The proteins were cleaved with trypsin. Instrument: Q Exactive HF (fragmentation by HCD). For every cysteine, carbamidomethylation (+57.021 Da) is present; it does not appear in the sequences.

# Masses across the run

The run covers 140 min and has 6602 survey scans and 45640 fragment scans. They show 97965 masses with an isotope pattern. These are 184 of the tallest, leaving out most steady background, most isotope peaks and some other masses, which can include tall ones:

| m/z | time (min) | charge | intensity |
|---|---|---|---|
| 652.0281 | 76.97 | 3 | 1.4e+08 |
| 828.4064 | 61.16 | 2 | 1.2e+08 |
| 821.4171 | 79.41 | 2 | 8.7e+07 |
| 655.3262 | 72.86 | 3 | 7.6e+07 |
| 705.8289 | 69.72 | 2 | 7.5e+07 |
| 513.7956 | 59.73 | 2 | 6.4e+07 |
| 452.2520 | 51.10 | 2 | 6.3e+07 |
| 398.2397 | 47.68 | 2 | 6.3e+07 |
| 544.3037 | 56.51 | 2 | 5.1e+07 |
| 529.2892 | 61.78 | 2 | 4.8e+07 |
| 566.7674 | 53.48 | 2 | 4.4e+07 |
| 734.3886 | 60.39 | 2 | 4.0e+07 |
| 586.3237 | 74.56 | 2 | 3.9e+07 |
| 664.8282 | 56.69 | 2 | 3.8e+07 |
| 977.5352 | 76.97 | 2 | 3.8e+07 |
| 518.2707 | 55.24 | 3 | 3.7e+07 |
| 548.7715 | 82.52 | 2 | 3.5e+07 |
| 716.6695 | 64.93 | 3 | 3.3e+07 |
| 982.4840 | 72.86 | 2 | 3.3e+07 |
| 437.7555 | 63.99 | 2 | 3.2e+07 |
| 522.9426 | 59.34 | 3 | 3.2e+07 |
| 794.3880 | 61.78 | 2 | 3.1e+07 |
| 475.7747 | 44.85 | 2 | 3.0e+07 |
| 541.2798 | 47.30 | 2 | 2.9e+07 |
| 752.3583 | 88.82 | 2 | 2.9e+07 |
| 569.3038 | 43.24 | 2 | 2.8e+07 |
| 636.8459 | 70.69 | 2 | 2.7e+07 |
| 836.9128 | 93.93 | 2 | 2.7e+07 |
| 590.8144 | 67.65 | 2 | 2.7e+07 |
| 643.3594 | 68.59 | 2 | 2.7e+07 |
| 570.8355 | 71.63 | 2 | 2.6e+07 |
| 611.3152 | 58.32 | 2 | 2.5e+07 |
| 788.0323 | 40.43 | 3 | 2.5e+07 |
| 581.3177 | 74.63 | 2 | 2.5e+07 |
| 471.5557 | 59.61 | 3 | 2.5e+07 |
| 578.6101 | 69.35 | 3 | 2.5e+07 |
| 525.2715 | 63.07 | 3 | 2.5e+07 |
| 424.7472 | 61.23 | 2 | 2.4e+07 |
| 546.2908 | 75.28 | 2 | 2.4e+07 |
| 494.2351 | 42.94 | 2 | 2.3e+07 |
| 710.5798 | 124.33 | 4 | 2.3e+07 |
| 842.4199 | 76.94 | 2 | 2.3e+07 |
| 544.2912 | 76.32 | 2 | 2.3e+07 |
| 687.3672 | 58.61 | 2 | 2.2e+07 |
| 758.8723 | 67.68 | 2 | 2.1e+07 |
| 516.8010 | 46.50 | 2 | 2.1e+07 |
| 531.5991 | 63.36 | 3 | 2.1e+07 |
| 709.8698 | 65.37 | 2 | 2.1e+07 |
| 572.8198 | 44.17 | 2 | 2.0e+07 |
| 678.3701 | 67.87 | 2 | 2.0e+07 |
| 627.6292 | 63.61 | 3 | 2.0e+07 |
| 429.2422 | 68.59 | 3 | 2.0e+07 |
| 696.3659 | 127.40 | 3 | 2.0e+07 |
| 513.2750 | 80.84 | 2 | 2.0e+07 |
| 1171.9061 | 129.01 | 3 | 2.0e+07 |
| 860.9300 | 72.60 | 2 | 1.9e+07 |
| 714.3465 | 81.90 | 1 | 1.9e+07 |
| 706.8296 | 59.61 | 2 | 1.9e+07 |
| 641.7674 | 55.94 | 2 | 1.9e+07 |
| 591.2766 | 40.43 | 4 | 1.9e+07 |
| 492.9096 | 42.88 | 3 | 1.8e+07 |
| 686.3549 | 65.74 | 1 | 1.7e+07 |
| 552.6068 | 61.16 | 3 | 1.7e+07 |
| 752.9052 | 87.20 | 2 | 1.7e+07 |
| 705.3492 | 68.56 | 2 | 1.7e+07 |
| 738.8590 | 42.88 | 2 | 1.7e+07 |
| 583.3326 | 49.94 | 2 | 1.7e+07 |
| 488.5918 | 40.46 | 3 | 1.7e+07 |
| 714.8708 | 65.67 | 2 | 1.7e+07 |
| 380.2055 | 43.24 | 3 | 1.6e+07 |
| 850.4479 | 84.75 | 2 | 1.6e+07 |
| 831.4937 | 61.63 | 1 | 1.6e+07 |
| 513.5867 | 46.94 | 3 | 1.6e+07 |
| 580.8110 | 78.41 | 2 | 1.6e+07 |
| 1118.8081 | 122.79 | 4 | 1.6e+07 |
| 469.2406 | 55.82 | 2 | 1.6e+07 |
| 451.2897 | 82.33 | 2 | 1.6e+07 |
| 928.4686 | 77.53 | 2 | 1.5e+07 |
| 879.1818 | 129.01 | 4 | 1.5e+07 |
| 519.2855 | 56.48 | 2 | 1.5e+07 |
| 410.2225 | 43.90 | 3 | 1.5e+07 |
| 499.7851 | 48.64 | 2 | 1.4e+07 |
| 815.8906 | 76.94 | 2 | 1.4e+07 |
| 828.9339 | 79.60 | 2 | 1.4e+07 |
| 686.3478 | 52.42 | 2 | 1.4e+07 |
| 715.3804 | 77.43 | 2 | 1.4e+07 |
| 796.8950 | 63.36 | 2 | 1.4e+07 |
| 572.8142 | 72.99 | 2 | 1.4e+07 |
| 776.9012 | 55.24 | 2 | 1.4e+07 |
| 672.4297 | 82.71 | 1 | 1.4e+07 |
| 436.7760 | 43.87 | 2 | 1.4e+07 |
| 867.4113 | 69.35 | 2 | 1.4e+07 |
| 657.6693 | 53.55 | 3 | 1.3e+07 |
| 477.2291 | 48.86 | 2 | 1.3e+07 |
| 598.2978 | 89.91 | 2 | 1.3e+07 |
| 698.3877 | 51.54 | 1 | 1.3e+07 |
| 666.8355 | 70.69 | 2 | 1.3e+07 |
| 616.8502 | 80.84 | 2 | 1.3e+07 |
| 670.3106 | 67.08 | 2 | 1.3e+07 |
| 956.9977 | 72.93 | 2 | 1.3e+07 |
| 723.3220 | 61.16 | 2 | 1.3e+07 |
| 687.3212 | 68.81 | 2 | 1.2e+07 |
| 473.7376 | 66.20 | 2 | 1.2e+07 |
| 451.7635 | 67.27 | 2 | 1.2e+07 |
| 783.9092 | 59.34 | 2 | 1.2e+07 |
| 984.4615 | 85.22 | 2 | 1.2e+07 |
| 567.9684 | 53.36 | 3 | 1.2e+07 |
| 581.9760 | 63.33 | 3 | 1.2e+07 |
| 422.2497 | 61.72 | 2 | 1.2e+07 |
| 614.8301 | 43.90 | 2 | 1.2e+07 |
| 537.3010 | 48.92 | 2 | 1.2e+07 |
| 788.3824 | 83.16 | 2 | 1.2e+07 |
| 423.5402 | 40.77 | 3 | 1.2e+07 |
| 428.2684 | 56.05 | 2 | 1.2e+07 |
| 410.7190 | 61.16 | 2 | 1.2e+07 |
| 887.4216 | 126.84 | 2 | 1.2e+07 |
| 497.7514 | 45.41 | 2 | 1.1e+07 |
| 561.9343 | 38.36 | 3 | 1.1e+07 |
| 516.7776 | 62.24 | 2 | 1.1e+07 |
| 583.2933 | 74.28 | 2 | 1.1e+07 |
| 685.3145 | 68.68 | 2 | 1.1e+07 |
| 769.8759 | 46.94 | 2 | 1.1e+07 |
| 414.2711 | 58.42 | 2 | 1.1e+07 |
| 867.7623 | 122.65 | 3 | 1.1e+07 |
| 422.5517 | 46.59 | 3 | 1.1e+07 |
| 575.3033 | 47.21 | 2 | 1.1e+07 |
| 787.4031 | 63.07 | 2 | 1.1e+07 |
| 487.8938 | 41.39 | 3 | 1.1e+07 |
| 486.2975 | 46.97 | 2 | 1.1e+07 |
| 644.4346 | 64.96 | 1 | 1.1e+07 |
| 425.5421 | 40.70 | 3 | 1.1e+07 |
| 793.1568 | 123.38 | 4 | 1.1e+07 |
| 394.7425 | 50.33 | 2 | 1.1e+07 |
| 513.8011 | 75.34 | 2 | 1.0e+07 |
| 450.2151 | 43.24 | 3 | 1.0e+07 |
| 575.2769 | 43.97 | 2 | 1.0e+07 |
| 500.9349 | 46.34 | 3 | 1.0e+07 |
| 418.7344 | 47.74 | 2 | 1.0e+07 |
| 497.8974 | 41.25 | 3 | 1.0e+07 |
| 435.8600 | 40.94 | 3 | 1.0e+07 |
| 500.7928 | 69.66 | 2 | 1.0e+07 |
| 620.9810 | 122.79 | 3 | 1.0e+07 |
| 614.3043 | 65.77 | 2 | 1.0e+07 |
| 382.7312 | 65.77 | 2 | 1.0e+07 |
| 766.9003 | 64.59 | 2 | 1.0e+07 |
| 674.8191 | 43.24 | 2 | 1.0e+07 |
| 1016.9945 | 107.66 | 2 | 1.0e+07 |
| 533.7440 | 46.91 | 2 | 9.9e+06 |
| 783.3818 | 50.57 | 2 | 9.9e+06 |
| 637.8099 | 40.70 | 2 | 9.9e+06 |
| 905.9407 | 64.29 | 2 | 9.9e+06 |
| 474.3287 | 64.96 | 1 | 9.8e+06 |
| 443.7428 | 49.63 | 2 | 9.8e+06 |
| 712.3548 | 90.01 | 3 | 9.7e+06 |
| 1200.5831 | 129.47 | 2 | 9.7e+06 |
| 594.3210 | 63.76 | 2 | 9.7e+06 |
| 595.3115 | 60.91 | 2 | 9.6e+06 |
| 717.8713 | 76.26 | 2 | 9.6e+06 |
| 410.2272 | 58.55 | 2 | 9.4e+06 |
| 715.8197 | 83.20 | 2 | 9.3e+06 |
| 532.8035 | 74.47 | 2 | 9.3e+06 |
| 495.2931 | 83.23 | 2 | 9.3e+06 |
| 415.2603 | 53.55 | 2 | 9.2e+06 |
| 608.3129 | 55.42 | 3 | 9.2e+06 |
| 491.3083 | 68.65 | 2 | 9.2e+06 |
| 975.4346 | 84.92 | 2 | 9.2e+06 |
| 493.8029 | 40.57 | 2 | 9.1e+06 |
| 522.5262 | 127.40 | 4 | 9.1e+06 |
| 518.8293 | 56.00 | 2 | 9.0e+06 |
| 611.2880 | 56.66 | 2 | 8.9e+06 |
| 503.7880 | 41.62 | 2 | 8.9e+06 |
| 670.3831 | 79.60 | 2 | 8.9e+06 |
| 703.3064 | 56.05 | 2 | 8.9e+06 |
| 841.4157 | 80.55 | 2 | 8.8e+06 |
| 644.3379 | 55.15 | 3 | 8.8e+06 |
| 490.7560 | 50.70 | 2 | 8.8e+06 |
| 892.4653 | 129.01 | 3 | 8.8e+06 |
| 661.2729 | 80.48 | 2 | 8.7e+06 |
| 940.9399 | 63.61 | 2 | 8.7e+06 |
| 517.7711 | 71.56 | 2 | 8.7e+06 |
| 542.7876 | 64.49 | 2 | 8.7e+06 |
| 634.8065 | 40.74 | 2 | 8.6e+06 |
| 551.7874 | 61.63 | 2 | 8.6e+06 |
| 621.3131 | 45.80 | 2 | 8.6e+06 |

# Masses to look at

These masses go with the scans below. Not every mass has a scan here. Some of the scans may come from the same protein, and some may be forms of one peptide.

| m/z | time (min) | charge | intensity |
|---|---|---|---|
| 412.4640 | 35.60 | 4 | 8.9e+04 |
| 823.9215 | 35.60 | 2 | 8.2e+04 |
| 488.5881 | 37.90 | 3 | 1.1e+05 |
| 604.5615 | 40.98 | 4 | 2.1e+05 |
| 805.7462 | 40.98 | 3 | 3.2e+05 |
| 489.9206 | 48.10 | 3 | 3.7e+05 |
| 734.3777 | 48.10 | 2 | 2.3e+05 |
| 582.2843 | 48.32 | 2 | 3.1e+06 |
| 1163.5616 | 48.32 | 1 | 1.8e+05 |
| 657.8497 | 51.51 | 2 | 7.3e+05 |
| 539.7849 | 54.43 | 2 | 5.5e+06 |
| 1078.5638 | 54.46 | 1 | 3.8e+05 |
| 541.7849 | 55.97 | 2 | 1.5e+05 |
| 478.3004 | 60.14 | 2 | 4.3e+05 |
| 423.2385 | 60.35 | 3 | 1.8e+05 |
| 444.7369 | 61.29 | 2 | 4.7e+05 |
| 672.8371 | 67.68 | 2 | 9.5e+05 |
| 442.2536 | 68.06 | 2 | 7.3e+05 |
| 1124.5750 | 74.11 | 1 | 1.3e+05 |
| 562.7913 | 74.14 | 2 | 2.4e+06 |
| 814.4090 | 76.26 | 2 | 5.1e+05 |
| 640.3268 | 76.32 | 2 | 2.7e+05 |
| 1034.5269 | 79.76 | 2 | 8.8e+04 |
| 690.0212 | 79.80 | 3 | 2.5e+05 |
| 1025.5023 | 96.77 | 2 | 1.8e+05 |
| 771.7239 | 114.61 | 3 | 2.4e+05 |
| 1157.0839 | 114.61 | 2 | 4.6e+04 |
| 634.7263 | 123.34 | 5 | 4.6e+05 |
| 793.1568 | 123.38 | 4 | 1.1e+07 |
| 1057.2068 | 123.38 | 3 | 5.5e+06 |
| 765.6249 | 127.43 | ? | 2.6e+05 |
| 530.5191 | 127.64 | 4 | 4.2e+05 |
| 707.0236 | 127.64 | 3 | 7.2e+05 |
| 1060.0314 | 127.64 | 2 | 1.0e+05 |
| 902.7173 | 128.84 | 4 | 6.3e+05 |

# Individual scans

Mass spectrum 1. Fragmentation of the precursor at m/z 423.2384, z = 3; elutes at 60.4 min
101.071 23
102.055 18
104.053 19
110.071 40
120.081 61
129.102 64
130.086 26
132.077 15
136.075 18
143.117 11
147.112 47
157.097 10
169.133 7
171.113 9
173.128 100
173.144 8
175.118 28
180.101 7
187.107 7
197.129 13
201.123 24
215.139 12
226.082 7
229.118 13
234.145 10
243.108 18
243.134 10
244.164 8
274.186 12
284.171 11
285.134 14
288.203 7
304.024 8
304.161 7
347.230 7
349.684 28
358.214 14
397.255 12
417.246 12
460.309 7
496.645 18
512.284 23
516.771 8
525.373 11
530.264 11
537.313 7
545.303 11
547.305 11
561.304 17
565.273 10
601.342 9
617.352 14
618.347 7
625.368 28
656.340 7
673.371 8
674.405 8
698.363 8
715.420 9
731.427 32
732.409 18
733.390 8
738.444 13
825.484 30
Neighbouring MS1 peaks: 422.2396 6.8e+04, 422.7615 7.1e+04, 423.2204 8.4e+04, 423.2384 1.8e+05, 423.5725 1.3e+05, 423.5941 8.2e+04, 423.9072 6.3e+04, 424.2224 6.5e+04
Peptide: TVNQSLLDLHK
Reliability: secure, 99%
Peaks accounted for: 101.07 is Q immonium | 110.07 is H immonium | 129.10 is y1-18 | 130.09 is y1-17 | 147.11 is y1 | 173.13 is a2 | 201.12 is b2 | 284.17 is y2 | 397.26 is y3 | 512.28 is y4 | 530.26 is b5 | 561.30 is b10^2+ | 625.37 is y5 | 738.44 is y6 | 825.48 is y7

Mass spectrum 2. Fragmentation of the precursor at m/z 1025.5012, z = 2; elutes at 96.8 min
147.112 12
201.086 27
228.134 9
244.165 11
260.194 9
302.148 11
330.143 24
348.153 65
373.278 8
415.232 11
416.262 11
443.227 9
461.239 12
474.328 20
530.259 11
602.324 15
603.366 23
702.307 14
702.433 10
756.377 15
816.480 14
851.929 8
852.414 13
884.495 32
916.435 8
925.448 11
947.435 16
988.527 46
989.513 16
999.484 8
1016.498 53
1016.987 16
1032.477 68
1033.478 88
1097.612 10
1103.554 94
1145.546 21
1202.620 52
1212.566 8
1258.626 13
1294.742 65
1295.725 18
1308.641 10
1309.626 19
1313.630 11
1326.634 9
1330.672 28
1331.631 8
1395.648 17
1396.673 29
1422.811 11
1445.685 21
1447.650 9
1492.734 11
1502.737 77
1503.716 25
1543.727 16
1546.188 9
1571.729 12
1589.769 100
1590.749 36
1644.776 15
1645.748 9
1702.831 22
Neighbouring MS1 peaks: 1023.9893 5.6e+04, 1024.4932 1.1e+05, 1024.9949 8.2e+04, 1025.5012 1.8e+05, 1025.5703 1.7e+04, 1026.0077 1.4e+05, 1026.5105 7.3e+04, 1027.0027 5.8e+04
Peptide: EAFLSGDQVDGDNVE(+14.02)SLIK
Reliability: uncertain, 40%
Peaks accounted for: 147.11 is y1 | 201.09 is b2 | 228.13 is internal QV | 260.19 is y2 | 330.14 is b3-18 | 348.15 is b3 | 373.28 is y3 | 443.23 is b4-18 | 461.24 is b4 | 530.26 is b5-18 | 603.37 is y5 | 702.31 is b7-18 | 702.43 is y6 | 816.48 is y7 | 851.93 is y16^2+ | 916.44 is y17-18^2+ | 925.45 is y17^2+ | 947.44 is b9 | 988.53 is y9 | 1016.50 is p-18^2+ | 1016.99 is p-17^2+ | 1103.55 is y10 | 1202.62 is y11 | 1313.63 is y12-17 | 1330.67 is y12 | 1445.69 is y13 | 1447.65 is b14 | 1502.74 is y14 | 1571.73 is y15-18 | 1589.77 is y15 | 1702.83 is y16

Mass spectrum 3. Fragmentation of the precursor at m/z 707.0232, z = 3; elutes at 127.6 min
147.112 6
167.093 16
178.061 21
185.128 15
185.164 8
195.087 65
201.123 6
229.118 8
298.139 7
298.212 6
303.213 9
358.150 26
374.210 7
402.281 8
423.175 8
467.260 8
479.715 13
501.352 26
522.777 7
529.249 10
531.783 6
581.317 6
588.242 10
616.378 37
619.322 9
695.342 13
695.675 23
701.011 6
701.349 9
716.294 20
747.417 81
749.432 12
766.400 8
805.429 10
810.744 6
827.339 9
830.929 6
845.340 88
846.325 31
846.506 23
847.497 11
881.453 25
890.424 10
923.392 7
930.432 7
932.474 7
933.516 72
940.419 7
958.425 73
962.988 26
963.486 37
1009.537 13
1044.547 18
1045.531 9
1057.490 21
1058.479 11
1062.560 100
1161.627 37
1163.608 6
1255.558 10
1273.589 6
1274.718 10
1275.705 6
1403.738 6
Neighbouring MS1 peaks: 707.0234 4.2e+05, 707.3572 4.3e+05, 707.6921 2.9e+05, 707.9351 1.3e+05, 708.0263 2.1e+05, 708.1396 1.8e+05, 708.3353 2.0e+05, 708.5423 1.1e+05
Peptide: GHYTEGAELVDTVMDVVRK
Reliability: secure, 99%
Peaks accounted for: 147.11 is y1 | 167.09 is a2 | 195.09 is b2 | 201.12 is internal TV | 303.21 is y2 | 358.15 is b3 | 374.21 is y6^2+ | 402.28 is y3 | 423.18 is b8^2+ | 479.72 is b9^2+ | 501.35 is y4 | 522.78 is y9-18^2+ | 529.25 is b10^2+ | 531.78 is y9^2+ | 581.32 is y10^2+ | 588.24 is b5 | 616.38 is y5 | 701.01 is p-18^3+ | 701.35 is p-17^3+ | 716.29 is b7 | 747.42 is y6 | 830.93 is y15^2+ | 845.34 is b8 | 881.45 is y16^2+ | 930.43 is a9 | 940.42 is b9-18 | 958.43 is b9 | 962.99 is y17^2+ | 963.49 is y17^2+ isotope | 1044.55 is y9-18 | 1045.53 is y9-17 | 1057.49 is b10 | 1062.56 is y9 | 1161.63 is y10 | 1255.56 is b12-18 | 1274.72 is y11

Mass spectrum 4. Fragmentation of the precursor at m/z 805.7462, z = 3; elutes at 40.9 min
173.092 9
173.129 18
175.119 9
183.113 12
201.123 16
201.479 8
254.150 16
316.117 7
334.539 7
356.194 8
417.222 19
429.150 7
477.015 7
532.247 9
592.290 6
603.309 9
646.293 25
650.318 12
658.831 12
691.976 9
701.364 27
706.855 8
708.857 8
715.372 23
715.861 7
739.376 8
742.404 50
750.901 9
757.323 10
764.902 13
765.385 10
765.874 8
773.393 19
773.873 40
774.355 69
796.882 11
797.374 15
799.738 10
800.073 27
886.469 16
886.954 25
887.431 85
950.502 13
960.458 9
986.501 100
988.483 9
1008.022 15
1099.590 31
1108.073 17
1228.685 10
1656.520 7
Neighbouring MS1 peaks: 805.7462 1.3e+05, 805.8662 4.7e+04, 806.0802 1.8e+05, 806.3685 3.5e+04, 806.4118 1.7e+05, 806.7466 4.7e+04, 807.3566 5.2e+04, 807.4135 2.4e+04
Peptide: VTAEDKGTGSKNQIVIQNDQNR
Reliability: secure, 99%
Peaks accounted for: 173.09 is internal TA | 173.13 is a2 | 175.12 is y1 | 183.11 is b2-18 | 201.12 is b2 | 254.15 is b3-18 | 316.12 is internal AED | 356.19 is internal NQI | 417.22 is y3 | 532.25 is y4 | 646.29 is y5 | 650.32 is b13-17^2+ | 658.83 is b13^2+ | 706.86 is b14-17^2+ | 715.37 is b14^2+ | 757.32 is y6-17 | 764.90 is b15^2+ | 774.36 is y6 | 799.74 is p-18^3+ | 800.07 is p-17^3+ | 886.47 is y16^2+ | 887.43 is y7 | 950.50 is y17^2+ | 986.50 is y8 | 1008.02 is y18^2+ | 1099.59 is y9 | 1108.07 is y20^2+

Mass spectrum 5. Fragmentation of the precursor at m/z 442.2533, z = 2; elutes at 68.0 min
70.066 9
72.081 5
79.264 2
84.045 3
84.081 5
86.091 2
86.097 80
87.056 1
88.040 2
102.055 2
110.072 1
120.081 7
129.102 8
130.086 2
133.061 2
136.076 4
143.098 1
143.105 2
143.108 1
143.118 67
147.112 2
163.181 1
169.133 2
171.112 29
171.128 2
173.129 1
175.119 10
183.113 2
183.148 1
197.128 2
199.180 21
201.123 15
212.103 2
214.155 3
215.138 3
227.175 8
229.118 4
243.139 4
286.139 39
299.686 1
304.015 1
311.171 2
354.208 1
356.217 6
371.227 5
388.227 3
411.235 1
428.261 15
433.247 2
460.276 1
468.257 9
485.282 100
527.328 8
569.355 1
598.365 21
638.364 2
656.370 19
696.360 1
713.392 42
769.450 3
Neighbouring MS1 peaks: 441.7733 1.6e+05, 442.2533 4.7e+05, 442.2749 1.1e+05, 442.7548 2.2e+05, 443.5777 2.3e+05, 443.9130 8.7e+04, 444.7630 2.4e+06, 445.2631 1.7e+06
Peptide: GLDIPNVR
Reliability: favoured, 80%
Peaks accounted for: 70.07 is P immonium | 72.08 is V immonium | 86.10 is L/I immonium | 87.06 is N immonium | 88.04 is D immonium | 143.12 is a2 | 171.11 is b2 | 175.12 is y1 | 201.12 is internal LD-28 | 212.10 is internal PN | 229.12 is internal LD | 286.14 is b3 | 299.69 is y5^2+ | 311.17 is internal PNV | 388.23 is y3 | 433.25 is p-18^2+ | 468.26 is y4-17 | 485.28 is y4 | 598.37 is y5 | 696.36 is y6-17 | 713.39 is y6

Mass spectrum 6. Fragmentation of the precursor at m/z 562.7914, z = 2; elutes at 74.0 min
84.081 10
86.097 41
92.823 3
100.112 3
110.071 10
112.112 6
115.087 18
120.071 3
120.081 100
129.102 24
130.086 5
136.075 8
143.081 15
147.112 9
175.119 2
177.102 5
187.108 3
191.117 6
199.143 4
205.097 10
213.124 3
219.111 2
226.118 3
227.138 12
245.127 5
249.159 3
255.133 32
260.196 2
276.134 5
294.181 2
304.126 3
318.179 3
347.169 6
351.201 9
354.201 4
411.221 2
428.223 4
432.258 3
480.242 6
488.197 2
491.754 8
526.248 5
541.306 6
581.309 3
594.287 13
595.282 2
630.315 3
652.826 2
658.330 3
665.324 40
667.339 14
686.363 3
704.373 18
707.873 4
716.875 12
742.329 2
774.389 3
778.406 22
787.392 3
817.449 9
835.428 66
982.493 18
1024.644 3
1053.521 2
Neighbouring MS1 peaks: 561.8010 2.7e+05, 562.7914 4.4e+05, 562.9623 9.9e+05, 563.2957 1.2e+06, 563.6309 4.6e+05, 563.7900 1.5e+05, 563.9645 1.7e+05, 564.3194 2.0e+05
Peptide: AAFGLANEGFK
Reliability: secure, 99%
Peaks accounted for: 84.08 is K-17 immonium | 86.10 is L/I immonium | 115.09 is a2 | 120.08 is F immonium | 129.10 is y1-18 | 130.09 is y1-17 | 143.08 is b2 | 147.11 is y1 | 177.10 is internal FG-28 | 191.12 is internal AF-28 | 205.10 is internal FG | 219.11 is internal AF | 276.13 is internal AFG | 294.18 is y2 | 318.18 is internal FGL | 347.17 is b4 | 351.20 is y3 | 480.24 is y4 | 491.75 is y9^2+ | 594.29 is y5 | 665.32 is y6 | 778.41 is y7 | 835.43 is y8 | 982.49 is y9 | 1053.52 is y10

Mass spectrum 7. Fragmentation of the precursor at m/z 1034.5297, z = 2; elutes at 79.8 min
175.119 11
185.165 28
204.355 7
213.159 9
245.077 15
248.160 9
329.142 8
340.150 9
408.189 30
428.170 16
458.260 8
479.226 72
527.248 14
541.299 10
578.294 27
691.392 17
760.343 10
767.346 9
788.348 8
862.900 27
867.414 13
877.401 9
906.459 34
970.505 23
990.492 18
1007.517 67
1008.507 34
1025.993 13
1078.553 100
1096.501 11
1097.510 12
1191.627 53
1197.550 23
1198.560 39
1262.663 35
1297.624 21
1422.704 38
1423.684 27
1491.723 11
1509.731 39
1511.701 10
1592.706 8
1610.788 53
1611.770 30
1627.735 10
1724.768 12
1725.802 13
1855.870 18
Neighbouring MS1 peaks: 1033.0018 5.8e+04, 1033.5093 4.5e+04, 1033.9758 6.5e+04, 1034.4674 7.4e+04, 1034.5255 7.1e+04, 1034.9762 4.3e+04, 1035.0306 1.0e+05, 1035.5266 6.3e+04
Peptide: VISSATSCALATSQLVACTK
Reliability: secure, 99%
Peaks accounted for: 185.17 is a2 | 213.16 is b2 | 248.16 is y2 | 408.19 is y3 | 458.26 is b5 | 479.23 is y4 | 541.30 is b6-18 | 578.29 is y5 | 788.35 is b8-18 | 877.40 is b9 | 906.46 is y8 | 990.49 is b10 | 1007.52 is y9 | 1078.55 is y10 | 1191.63 is y11 | 1262.66 is y12 | 1422.70 is y13 | 1491.72 is y14-18 | 1509.73 is y14 | 1610.79 is y15 | 1855.87 is y18

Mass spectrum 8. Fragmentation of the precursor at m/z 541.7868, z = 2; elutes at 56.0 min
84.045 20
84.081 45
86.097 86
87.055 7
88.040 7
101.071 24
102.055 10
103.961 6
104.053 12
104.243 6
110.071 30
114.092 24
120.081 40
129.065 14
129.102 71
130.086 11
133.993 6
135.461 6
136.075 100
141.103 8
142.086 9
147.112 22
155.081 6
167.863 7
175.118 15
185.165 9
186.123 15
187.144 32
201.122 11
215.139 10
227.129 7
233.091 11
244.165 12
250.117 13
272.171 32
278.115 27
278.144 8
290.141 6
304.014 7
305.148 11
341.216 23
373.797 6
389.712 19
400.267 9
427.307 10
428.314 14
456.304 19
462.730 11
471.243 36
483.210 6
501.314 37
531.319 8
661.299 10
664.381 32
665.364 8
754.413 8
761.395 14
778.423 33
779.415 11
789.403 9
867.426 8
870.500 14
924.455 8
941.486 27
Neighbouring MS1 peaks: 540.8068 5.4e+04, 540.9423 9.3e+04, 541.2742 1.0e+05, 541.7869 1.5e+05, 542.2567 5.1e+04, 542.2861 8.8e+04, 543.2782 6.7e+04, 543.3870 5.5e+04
Peptide: (+42.01)-VYNYTKPR
Reliability: secure, 99%
Peaks accounted for: 84.08 is K-17 immonium | 87.06 is N immonium | 114.09 is a1 | 136.08 is Y immonium | 142.09 is b1 | 175.12 is y1 | 272.17 is y2 | 305.15 is b2 | 389.71 is y6^2+ | 400.27 is y3 | 462.73 is y7-17^2+ | 471.24 is y7^2+ | 501.31 is y4 | 664.38 is y5 | 761.40 is y6-17 | 778.42 is y6 | 924.46 is y7-17 | 941.49 is y7

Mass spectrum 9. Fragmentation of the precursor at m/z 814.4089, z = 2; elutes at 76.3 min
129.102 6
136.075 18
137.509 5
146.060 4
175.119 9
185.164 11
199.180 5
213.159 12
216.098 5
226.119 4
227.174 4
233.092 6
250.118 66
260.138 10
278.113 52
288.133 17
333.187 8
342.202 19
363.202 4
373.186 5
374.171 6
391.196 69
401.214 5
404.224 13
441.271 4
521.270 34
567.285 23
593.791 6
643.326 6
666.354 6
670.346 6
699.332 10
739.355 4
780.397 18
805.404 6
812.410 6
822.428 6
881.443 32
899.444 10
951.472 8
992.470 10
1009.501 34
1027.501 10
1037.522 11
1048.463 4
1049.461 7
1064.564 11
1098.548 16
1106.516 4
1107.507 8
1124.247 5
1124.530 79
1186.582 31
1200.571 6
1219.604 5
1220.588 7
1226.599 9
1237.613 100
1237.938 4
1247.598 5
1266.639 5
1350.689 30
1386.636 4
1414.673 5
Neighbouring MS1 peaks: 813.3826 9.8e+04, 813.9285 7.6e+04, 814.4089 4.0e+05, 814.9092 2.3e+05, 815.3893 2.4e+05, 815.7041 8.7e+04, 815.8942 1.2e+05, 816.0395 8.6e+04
Peptide: NYIIDQTNVYASAR
Reliability: secure, 99%
Peaks accounted for: 136.08 is Y immonium | 175.12 is y1 | 199.18 is internal II-28 | 216.10 is internal TN | 227.17 is internal II | 250.12 is a2 | 278.11 is b2 | 333.19 is y3 | 342.20 is internal IID | 363.20 is a3 | 373.19 is b3-18 | 374.17 is b3-17 | 391.20 is b3 | 404.22 is y4 | 567.29 is y5 | 666.35 is y6 | 780.40 is y7 | 805.40 is p-18^2+ | 881.44 is y8 | 992.47 is y9-17 | 1009.50 is y9 | 1106.52 is y10-18 | 1107.51 is y10-17 | 1124.53 is y10 | 1219.60 is y11-18 | 1220.59 is y11-17 | 1237.61 is y11 | 1350.69 is y12

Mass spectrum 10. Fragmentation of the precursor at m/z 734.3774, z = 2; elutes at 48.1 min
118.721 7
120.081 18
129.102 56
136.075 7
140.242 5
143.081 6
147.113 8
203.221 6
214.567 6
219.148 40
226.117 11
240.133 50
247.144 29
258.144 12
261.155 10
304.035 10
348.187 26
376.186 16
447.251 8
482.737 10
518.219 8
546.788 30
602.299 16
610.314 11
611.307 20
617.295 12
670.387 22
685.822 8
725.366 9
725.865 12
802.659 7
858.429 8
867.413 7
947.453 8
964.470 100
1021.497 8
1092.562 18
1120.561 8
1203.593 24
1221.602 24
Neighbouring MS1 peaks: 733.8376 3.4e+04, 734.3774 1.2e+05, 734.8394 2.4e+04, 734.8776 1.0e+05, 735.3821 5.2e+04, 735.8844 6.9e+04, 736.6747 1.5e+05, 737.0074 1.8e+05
Peptide: FVEKPQEYVSNK
Reliability: secure, 99%
Peaks accounted for: 120.08 is F immonium | 129.10 is y1-18 | 136.08 is Y immonium | 147.11 is y1 | 219.15 is a2 | 226.12 is internal PQ | 240.13 is internal EK-18 | 247.14 is b2 | 258.14 is internal EK | 261.16 is y2 | 348.19 is y3 | 376.19 is b3 | 447.25 is y4 | 482.74 is y8^2+ | 546.79 is y9^2+ | 602.30 is y10-18^2+ | 610.31 is y5 | 611.31 is y10^2+ | 617.30 is internal PQEYV | 725.37 is p-18^2+ | 725.87 is p-17^2+ | 858.43 is b7 | 867.41 is y7 | 947.45 is y8-17 | 964.47 is y8 | 1021.50 is b8 | 1092.56 is y9 | 1120.56 is b9 | 1203.59 is y10-18 | 1221.60 is y10

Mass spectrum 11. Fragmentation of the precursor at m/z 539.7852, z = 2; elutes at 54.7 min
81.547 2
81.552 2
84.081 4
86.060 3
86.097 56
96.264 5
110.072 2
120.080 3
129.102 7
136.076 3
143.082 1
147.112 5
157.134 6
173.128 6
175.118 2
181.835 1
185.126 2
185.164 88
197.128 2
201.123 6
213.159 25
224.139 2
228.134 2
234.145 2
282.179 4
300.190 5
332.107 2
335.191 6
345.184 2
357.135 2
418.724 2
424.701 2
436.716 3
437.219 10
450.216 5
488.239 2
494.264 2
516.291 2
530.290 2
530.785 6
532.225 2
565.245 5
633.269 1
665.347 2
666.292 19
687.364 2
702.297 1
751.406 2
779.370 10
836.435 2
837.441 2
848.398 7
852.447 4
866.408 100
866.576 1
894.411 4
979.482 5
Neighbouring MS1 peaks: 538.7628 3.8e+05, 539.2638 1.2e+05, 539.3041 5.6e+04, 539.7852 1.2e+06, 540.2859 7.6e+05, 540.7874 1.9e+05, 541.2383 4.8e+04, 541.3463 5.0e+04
Peptide: VISLTDDTSK
Reliability: secure, 99%
Peaks accounted for: 84.08 is K-17 immonium | 86.10 is L/I immonium | 129.10 is y1-18 | 147.11 is y1 | 173.13 is internal IS-28 | 185.16 is a2 | 201.12 is internal IS | 213.16 is b2 | 234.15 is y2 | 282.18 is b3-18 | 300.19 is b3 | 332.11 is internal TDD | 335.19 is y3 | 424.70 is y8-18^2+ | 450.22 is y4 | 530.79 is p-18^2+ | 565.25 is y5 | 666.29 is y6 | 779.37 is y7 | 848.40 is y8-18 | 866.41 is y8 | 979.48 is y9

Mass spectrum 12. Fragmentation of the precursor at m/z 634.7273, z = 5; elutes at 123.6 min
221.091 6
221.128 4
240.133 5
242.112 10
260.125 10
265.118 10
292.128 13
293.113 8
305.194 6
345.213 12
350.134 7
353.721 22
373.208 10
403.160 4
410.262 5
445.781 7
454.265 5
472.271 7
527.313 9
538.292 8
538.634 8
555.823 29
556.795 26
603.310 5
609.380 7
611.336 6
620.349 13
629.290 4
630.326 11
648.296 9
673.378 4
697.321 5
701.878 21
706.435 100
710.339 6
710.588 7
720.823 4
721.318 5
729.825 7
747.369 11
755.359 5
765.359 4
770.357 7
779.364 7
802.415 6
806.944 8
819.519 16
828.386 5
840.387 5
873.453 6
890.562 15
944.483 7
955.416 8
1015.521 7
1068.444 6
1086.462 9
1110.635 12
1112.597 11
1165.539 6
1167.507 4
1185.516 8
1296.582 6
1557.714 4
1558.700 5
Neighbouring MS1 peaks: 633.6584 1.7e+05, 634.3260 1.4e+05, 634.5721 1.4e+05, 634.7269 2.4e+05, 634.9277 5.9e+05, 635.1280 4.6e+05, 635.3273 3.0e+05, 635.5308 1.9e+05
Peptide: TTGIVMDSGDGVSHTVPIYEGYALPHAILR
Reliability: probable, 90%
Peaks accounted for: 221.09 is internal GY | 242.11 is b3-18 | 260.13 is b3 | 265.12 is internal YE-28 | 292.13 is internal GYA | 293.11 is internal YE | 305.19 is y5^2+ | 345.21 is y6-17^2+ | 350.13 is internal YEG | 353.72 is y6^2+ | 373.21 is b4 | 410.26 is y7^2+ | 445.78 is y8^2+ | 454.27 is b5-18 | 472.27 is b5 | 527.31 is y9^2+ | 538.29 is y14^3+ | 555.82 is y10^2+ | 603.31 is b6 | 609.38 is y5 | 611.34 is y11-18^2+ | 620.35 is y11^2+ | 701.88 is y12^2+ | 706.44 is y6 | 720.82 is b15-18^2+ | 721.32 is b15-18^2+ isotope | 729.83 is b15^2+ | 770.36 is b16-18^2+ | 779.36 is b16^2+ | 806.94 is y14^2+ | 819.52 is y7 | 890.56 is y8 | 1110.64 is y10 | 1557.71 is b16

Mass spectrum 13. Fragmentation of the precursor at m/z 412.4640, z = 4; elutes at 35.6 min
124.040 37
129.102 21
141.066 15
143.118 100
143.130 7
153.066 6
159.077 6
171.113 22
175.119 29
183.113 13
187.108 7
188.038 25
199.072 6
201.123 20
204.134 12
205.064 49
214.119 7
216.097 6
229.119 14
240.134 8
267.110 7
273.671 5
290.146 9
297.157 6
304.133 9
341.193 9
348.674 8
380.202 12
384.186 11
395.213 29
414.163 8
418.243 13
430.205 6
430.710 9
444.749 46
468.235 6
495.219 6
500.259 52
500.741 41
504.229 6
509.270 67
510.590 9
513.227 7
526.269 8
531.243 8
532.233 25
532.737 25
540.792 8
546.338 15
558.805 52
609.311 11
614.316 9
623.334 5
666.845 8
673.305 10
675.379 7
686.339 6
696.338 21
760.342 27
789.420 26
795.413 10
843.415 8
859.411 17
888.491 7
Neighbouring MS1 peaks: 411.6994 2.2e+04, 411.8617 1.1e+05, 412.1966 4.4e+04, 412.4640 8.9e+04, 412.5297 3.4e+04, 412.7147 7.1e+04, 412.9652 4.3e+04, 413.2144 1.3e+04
Peptide: unassigned

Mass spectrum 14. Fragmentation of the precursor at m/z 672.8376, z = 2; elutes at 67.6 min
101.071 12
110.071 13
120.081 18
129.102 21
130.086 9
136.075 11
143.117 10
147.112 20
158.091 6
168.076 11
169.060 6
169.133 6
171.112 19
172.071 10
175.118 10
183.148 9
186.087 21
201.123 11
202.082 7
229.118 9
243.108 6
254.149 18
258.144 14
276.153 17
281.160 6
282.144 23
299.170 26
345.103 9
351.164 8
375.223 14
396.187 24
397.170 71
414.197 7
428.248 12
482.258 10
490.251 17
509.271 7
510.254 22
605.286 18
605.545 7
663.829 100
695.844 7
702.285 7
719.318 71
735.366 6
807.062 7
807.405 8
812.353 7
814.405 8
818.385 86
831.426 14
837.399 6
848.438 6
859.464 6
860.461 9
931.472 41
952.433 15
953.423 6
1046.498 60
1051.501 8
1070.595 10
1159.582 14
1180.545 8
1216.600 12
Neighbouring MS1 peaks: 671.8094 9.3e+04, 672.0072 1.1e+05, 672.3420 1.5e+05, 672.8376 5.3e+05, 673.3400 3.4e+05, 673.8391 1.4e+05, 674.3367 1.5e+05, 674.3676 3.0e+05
Peptide: QGIDLVNDDVEK
Reliability: secure, 99%
Peaks accounted for: 101.07 is a1 | 129.10 is y1-18 | 130.09 is y1-17 | 143.12 is internal GI-28 | 147.11 is y1 | 158.09 is a2 | 168.08 is b2-18 | 169.06 is b2-17 | 171.11 is internal GI | 186.09 is b2 | 201.12 is internal ID-28 | 229.12 is internal ID | 258.14 is y2-18 | 276.15 is y2 | 281.16 is b3-18 | 282.14 is b3-17 | 299.17 is b3 | 345.10 is internal NDD | 375.22 is y3 | 396.19 is b4-18 | 397.17 is b4-17 | 414.20 is b4 | 490.25 is y4 | 509.27 is b5-18 | 510.25 is b5-17 | 663.83 is p-18^2+ | 702.29 is y6-17 | 719.32 is y6 | 818.39 is y7 | 931.47 is y8 | 952.43 is b9-18 | 953.42 is b9-17 | 1046.50 is y9 | 1051.50 is b10-18 | 1159.58 is y10 | 1180.55 is b11-18 | 1216.60 is y11

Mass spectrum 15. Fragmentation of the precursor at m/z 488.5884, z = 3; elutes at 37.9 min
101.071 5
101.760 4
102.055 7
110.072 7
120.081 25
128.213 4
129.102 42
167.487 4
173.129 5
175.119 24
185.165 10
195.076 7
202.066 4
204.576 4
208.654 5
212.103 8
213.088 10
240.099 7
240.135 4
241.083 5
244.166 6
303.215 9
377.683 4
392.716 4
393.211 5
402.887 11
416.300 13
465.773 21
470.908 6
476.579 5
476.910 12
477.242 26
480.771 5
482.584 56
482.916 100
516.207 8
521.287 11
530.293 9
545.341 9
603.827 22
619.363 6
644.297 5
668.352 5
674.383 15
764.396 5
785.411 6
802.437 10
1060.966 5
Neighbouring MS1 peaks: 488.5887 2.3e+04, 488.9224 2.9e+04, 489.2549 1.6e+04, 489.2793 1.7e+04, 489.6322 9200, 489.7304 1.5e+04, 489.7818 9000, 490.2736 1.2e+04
Peptide: unknown

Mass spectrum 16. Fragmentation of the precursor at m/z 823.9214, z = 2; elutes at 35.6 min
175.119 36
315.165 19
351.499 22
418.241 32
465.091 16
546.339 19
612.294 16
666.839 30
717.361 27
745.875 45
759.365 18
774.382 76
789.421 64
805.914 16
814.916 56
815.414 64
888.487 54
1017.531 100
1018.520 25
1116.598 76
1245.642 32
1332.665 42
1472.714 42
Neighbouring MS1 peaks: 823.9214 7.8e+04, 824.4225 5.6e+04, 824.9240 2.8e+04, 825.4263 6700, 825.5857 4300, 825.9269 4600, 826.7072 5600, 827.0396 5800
Peptide: unassigned

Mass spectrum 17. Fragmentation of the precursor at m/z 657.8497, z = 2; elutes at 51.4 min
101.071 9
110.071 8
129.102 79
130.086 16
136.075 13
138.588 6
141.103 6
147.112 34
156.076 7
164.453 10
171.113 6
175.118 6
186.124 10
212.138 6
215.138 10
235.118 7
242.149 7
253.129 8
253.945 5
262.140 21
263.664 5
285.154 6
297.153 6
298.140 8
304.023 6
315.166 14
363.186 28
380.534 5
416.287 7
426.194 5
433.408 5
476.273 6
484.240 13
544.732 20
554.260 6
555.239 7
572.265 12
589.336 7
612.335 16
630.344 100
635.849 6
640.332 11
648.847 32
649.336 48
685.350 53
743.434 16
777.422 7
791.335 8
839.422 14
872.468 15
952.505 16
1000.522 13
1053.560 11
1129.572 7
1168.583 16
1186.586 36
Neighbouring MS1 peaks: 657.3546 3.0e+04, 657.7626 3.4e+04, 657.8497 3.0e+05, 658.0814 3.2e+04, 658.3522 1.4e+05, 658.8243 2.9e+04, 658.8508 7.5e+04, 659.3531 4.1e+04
Peptide: none found

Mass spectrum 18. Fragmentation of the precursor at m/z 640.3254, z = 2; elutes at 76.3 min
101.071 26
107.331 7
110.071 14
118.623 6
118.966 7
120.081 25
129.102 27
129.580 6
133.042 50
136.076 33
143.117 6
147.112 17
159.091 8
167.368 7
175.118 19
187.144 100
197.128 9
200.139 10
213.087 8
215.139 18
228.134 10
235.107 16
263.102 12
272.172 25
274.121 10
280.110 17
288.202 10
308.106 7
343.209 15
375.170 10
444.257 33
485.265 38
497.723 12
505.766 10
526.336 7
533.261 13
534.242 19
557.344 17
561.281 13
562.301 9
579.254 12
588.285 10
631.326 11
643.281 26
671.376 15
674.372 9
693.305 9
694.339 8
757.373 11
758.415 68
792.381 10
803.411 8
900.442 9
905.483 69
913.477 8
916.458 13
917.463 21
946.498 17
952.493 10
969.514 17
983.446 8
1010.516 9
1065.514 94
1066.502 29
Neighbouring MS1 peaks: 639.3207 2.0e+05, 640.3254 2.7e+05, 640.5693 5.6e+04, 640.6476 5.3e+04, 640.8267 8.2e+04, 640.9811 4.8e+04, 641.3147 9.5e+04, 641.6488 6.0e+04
Peptide: TICFSNITAPR
Reliability: secure, 99%
Peaks accounted for: 120.08 is F immonium | 133.04 is C(cam) immonium | 175.12 is y1 | 187.14 is a2 | 197.13 is b2-18 | 200.14 is internal NI-28 | 215.14 is b2 | 228.13 is internal NI | 235.11 is internal FS | 272.17 is y2 | 274.12 is internal IC | 280.11 is internal CF-28 | 308.11 is internal CF | 343.21 is y3 | 375.17 is b3 | 444.26 is y4 | 533.26 is y9^2+ | 557.34 is y5 | 631.33 is p-18^2+ | 758.42 is y7 | 905.48 is y8 | 1065.51 is y9

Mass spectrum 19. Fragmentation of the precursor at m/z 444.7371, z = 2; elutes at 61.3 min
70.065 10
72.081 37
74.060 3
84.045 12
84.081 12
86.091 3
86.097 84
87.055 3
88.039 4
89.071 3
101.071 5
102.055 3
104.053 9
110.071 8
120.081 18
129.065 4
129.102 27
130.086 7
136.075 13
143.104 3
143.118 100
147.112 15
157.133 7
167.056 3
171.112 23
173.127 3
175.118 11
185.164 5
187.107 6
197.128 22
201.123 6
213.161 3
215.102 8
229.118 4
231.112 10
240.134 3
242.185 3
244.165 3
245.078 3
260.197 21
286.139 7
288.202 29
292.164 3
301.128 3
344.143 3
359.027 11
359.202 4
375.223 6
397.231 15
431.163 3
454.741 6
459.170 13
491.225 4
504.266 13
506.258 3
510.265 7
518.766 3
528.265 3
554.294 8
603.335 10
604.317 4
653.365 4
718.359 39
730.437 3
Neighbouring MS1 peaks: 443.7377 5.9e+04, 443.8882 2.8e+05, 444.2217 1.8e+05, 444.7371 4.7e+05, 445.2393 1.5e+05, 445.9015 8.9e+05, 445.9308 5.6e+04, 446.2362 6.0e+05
Peptide: GLDVEDIK
Reliability: probable, 95%
Peaks accounted for: 72.08 is V immonium | 84.05 is E-18 immonium | 84.08 is K-17 immonium | 86.10 is L/I immonium | 88.04 is D immonium | 102.06 is E immonium | 129.10 is y1-18 | 130.09 is y1-17 | 143.12 is a2 | 147.11 is y1 | 171.11 is b2 | 187.11 is internal DV-28 | 201.12 is internal LD-28 | 215.10 is internal DV | 229.12 is internal LD | 242.19 is y2-18 | 245.08 is internal ED | 260.20 is y2 | 286.14 is b3 | 344.14 is internal DVE | 375.22 is y3 | 459.17 is internal DVED | 504.27 is y4 | 603.34 is y5 | 718.36 is y6

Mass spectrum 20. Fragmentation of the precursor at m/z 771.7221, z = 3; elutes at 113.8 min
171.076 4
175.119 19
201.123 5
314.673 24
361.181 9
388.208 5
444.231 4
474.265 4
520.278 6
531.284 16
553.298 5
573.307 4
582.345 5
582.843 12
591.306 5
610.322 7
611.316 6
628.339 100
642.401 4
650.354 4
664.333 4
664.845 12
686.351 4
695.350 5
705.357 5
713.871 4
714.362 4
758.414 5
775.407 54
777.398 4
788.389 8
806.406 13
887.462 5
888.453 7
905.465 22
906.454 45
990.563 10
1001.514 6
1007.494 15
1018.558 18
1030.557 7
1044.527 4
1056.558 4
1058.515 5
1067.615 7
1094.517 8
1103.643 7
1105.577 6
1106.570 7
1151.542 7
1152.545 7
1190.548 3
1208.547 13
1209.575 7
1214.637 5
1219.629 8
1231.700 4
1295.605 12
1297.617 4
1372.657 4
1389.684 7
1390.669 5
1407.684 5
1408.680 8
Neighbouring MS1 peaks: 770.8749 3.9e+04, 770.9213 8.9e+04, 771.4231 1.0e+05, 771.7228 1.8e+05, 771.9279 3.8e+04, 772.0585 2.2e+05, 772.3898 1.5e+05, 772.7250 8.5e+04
Peptide: KDLYANTVLSGGSTMFPGIADR
Reliability: secure, 99%
Peaks accounted for: 175.12 is y1 | 201.12 is internal TV | 314.67 is y6^2+ | 361.18 is y3 | 388.21 is y7^2+ | 444.23 is b8-18^2+ | 474.27 is y4 | 520.28 is b4 | 531.28 is y5 | 553.30 is b10^2+ | 573.31 is b5-18 | 591.31 is b5 | 610.32 is b12^2+ | 611.32 is y6-17 | 628.34 is y6 | 695.35 is b14-18^2+ | 705.36 is b6 | 775.41 is y7 | 788.39 is b7-18 | 806.41 is b7 | 887.46 is b8-18 | 888.45 is b8-17 | 905.47 is b8 | 906.45 is y8 | 990.56 is a9 | 1001.51 is b9-17 | 1007.49 is y9 | 1018.56 is b9 | 1094.52 is y10 | 1105.58 is b10 | 1151.54 is y11 | 1152.55 is y11 isotope | 1190.55 is y12-18 | 1219.63 is b12 | 1295.61 is y13 | 1389.68 is b14-18 | 1390.67 is b14-17 | 1407.68 is b14 | 1408.68 is y14

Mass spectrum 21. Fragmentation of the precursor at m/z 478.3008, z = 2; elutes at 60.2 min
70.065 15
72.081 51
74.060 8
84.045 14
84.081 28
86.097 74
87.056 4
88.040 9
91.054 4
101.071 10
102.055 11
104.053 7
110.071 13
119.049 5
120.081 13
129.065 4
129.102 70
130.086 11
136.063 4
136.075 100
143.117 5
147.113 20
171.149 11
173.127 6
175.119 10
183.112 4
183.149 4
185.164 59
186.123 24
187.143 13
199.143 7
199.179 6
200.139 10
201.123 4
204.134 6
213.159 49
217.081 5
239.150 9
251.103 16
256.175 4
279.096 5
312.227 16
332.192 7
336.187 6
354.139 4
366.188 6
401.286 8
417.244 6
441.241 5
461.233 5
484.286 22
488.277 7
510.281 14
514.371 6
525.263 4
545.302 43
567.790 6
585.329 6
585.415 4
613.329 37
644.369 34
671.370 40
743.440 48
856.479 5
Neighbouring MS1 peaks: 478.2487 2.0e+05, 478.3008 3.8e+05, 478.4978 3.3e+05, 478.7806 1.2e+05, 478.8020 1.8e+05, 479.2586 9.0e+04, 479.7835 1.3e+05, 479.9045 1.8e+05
Peptide: LVVVGAGGVGK
Reliability: secure, 98%
Peaks accounted for: 72.08 is V immonium | 84.08 is K-17 immonium | 86.10 is L/I immonium | 129.10 is y1-18 | 130.09 is y1-17 | 147.11 is y1 | 185.16 is a2 | 186.12 is y2-18 | 204.13 is y2 | 213.16 is b2 | 312.23 is b3 | 417.24 is y5 | 488.28 is y6 | 545.30 is y7 | 644.37 is y8 | 743.44 is y9

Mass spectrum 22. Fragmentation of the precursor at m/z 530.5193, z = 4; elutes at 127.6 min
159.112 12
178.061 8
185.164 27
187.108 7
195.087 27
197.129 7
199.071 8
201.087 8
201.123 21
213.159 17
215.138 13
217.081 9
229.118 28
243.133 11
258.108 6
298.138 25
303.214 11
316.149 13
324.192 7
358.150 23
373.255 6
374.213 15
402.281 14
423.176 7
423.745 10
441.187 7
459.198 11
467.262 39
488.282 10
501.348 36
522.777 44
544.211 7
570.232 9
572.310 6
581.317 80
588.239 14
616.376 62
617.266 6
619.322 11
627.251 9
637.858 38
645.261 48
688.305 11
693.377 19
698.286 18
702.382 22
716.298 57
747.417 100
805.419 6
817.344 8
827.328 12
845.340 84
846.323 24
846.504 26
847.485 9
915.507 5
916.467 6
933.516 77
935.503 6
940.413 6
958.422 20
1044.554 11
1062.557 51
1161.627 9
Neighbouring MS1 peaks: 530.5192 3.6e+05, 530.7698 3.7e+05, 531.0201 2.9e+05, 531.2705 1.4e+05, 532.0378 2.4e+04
Same neutral mass as scan 3, in a different charge state and at about the same time. Recurring here: that scan's y3, y4, y5, y6, y6^2+, y9, y10 and y10^2+.
Peptide: GHYTEGAELVDTVMDVVRK
Reliability: secure, 99%
Peaks accounted for: 185.16 is internal LV-28 | 195.09 is b2 | 199.07 is internal DT-18 | 201.09 is internal AE | 201.12 is internal TV | 213.16 is internal LV | 215.14 is internal EL-28 | 217.08 is internal DT | 243.13 is internal EL | 258.11 is internal EGA | 298.14 is internal VDT-18 | 303.21 is y2 | 316.15 is internal VDT | 358.15 is b3 | 374.21 is y6^2+ | 402.28 is y3 | 423.18 is b8^2+ | 423.75 is y7^2+ | 441.19 is b4-18 | 459.20 is b4 | 501.35 is y4 | 522.78 is y9-18^2+ | 570.23 is b5-18 | 572.31 is y10-18^2+ | 581.32 is y10^2+ | 588.24 is b5 | 616.38 is y5 | 617.27 is a6 | 627.25 is b6-18 | 637.86 is y11^2+ | 645.26 is b6 | 688.31 is a7 | 693.38 is y12-18^2+ | 698.29 is b7-18 | 702.38 is y12^2+ | 716.30 is b7 | 747.42 is y6 | 817.34 is a8 | 827.33 is b8-18 | 845.34 is b8 | 940.41 is b9-18 | 958.42 is b9 | 1044.55 is y9-18 | 1062.56 is y9 | 1161.63 is y10

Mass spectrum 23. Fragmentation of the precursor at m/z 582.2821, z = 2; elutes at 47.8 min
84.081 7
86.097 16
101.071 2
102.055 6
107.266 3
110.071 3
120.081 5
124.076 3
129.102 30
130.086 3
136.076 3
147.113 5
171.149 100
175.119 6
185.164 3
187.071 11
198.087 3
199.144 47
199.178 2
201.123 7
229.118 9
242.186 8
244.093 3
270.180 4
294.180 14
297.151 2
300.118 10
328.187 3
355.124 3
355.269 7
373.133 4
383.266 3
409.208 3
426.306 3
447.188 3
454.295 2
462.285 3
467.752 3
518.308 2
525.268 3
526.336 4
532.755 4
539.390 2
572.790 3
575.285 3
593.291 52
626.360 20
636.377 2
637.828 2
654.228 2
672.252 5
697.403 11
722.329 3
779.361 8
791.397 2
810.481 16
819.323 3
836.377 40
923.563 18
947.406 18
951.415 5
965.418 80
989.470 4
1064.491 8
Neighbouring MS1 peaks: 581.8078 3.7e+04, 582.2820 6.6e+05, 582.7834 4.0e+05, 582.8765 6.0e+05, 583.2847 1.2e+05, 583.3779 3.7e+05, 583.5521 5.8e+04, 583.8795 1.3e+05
Peptide: VVEGGEPSDFK
Reliability: secure, 99%
Peaks accounted for: 84.08 is K-17 immonium | 102.06 is E immonium | 120.08 is F immonium | 129.10 is y1-18 | 130.09 is y1-17 | 147.11 is y1 | 171.15 is a2 | 187.07 is internal EG | 199.14 is b2 | 201.12 is internal VE-28 | 229.12 is internal VE | 244.09 is internal EGG | 294.18 is y2 | 297.15 is y5^2+ | 300.12 is internal PSD | 328.19 is b3 | 373.13 is internal EGGE | 409.21 is y3 | 447.19 is internal PSDF | 532.76 is y10^2+ | 575.29 is y5-18 | 593.29 is y5 | 722.33 is y6 | 779.36 is y7 | 836.38 is y8 | 947.41 is y9-18 | 965.42 is y9 | 1064.49 is y10

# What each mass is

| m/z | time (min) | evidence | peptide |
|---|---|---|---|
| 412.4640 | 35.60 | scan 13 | unknown |
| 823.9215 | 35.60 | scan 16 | unknown |
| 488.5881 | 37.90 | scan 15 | unknown |
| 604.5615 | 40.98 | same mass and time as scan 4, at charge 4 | VTAEDKGTGSKNQIVIQNDQNR |
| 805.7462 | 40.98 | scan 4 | VTAEDKGTGSKNQIVIQNDQNR |
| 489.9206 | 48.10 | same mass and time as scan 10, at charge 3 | FVEKPQEYVSNK |
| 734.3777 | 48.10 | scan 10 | FVEKPQEYVSNK |
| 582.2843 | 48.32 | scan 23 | VVEGGEPSDFK |
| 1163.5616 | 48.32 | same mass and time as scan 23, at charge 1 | VVEGGEPSDFK |
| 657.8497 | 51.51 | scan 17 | unknown |
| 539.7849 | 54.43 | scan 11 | VISLTDDTSK |
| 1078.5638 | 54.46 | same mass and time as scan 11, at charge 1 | VISLTDDTSK |
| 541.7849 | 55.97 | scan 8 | (+42.01)-VYNYTKPR |
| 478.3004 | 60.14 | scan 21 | LVVVGAGGVGK |
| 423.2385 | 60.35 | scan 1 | TVNQSLLDLHK |
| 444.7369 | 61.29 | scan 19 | GLDVEDIK |
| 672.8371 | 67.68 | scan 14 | QGIDLVNDDVEK |
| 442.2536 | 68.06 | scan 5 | GLDIPNVR (uncertain) |
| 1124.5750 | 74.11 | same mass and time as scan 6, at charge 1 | AAFGLANEGFK |
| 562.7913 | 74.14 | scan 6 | AAFGLANEGFK |
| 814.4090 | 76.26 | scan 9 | NYIIDQTNVYASAR |
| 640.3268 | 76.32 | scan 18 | TICFSNITAPR |
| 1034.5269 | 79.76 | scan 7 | VISSATSCALATSQLVACTK |
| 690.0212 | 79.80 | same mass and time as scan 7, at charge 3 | VISSATSCALATSQLVACTK |
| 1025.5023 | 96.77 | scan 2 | EAFLSGDQVDGDNVE(+14.02)SLIK (only a guess) |
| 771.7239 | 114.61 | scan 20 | KDLYANTVLSGGSTMFPGIADR |
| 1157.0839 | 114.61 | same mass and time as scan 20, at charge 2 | KDLYANTVLSGGSTMFPGIADR |
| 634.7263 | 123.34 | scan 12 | TTGIVMDSGDGVSHTVPIYEGYALPHAILR |
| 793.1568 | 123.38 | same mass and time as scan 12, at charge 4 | TTGIVMDSGDGVSHTVPIYEGYALPHAILR |
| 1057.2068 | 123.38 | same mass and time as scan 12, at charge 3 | TTGIVMDSGDGVSHTVPIYEGYALPHAILR |
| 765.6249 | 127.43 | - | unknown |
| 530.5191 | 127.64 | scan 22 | GHYTEGAELVDTVMDVVRK |
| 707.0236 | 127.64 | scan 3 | GHYTEGAELVDTVMDVVRK |
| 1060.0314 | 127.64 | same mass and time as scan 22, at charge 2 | GHYTEGAELVDTVMDVVRK |
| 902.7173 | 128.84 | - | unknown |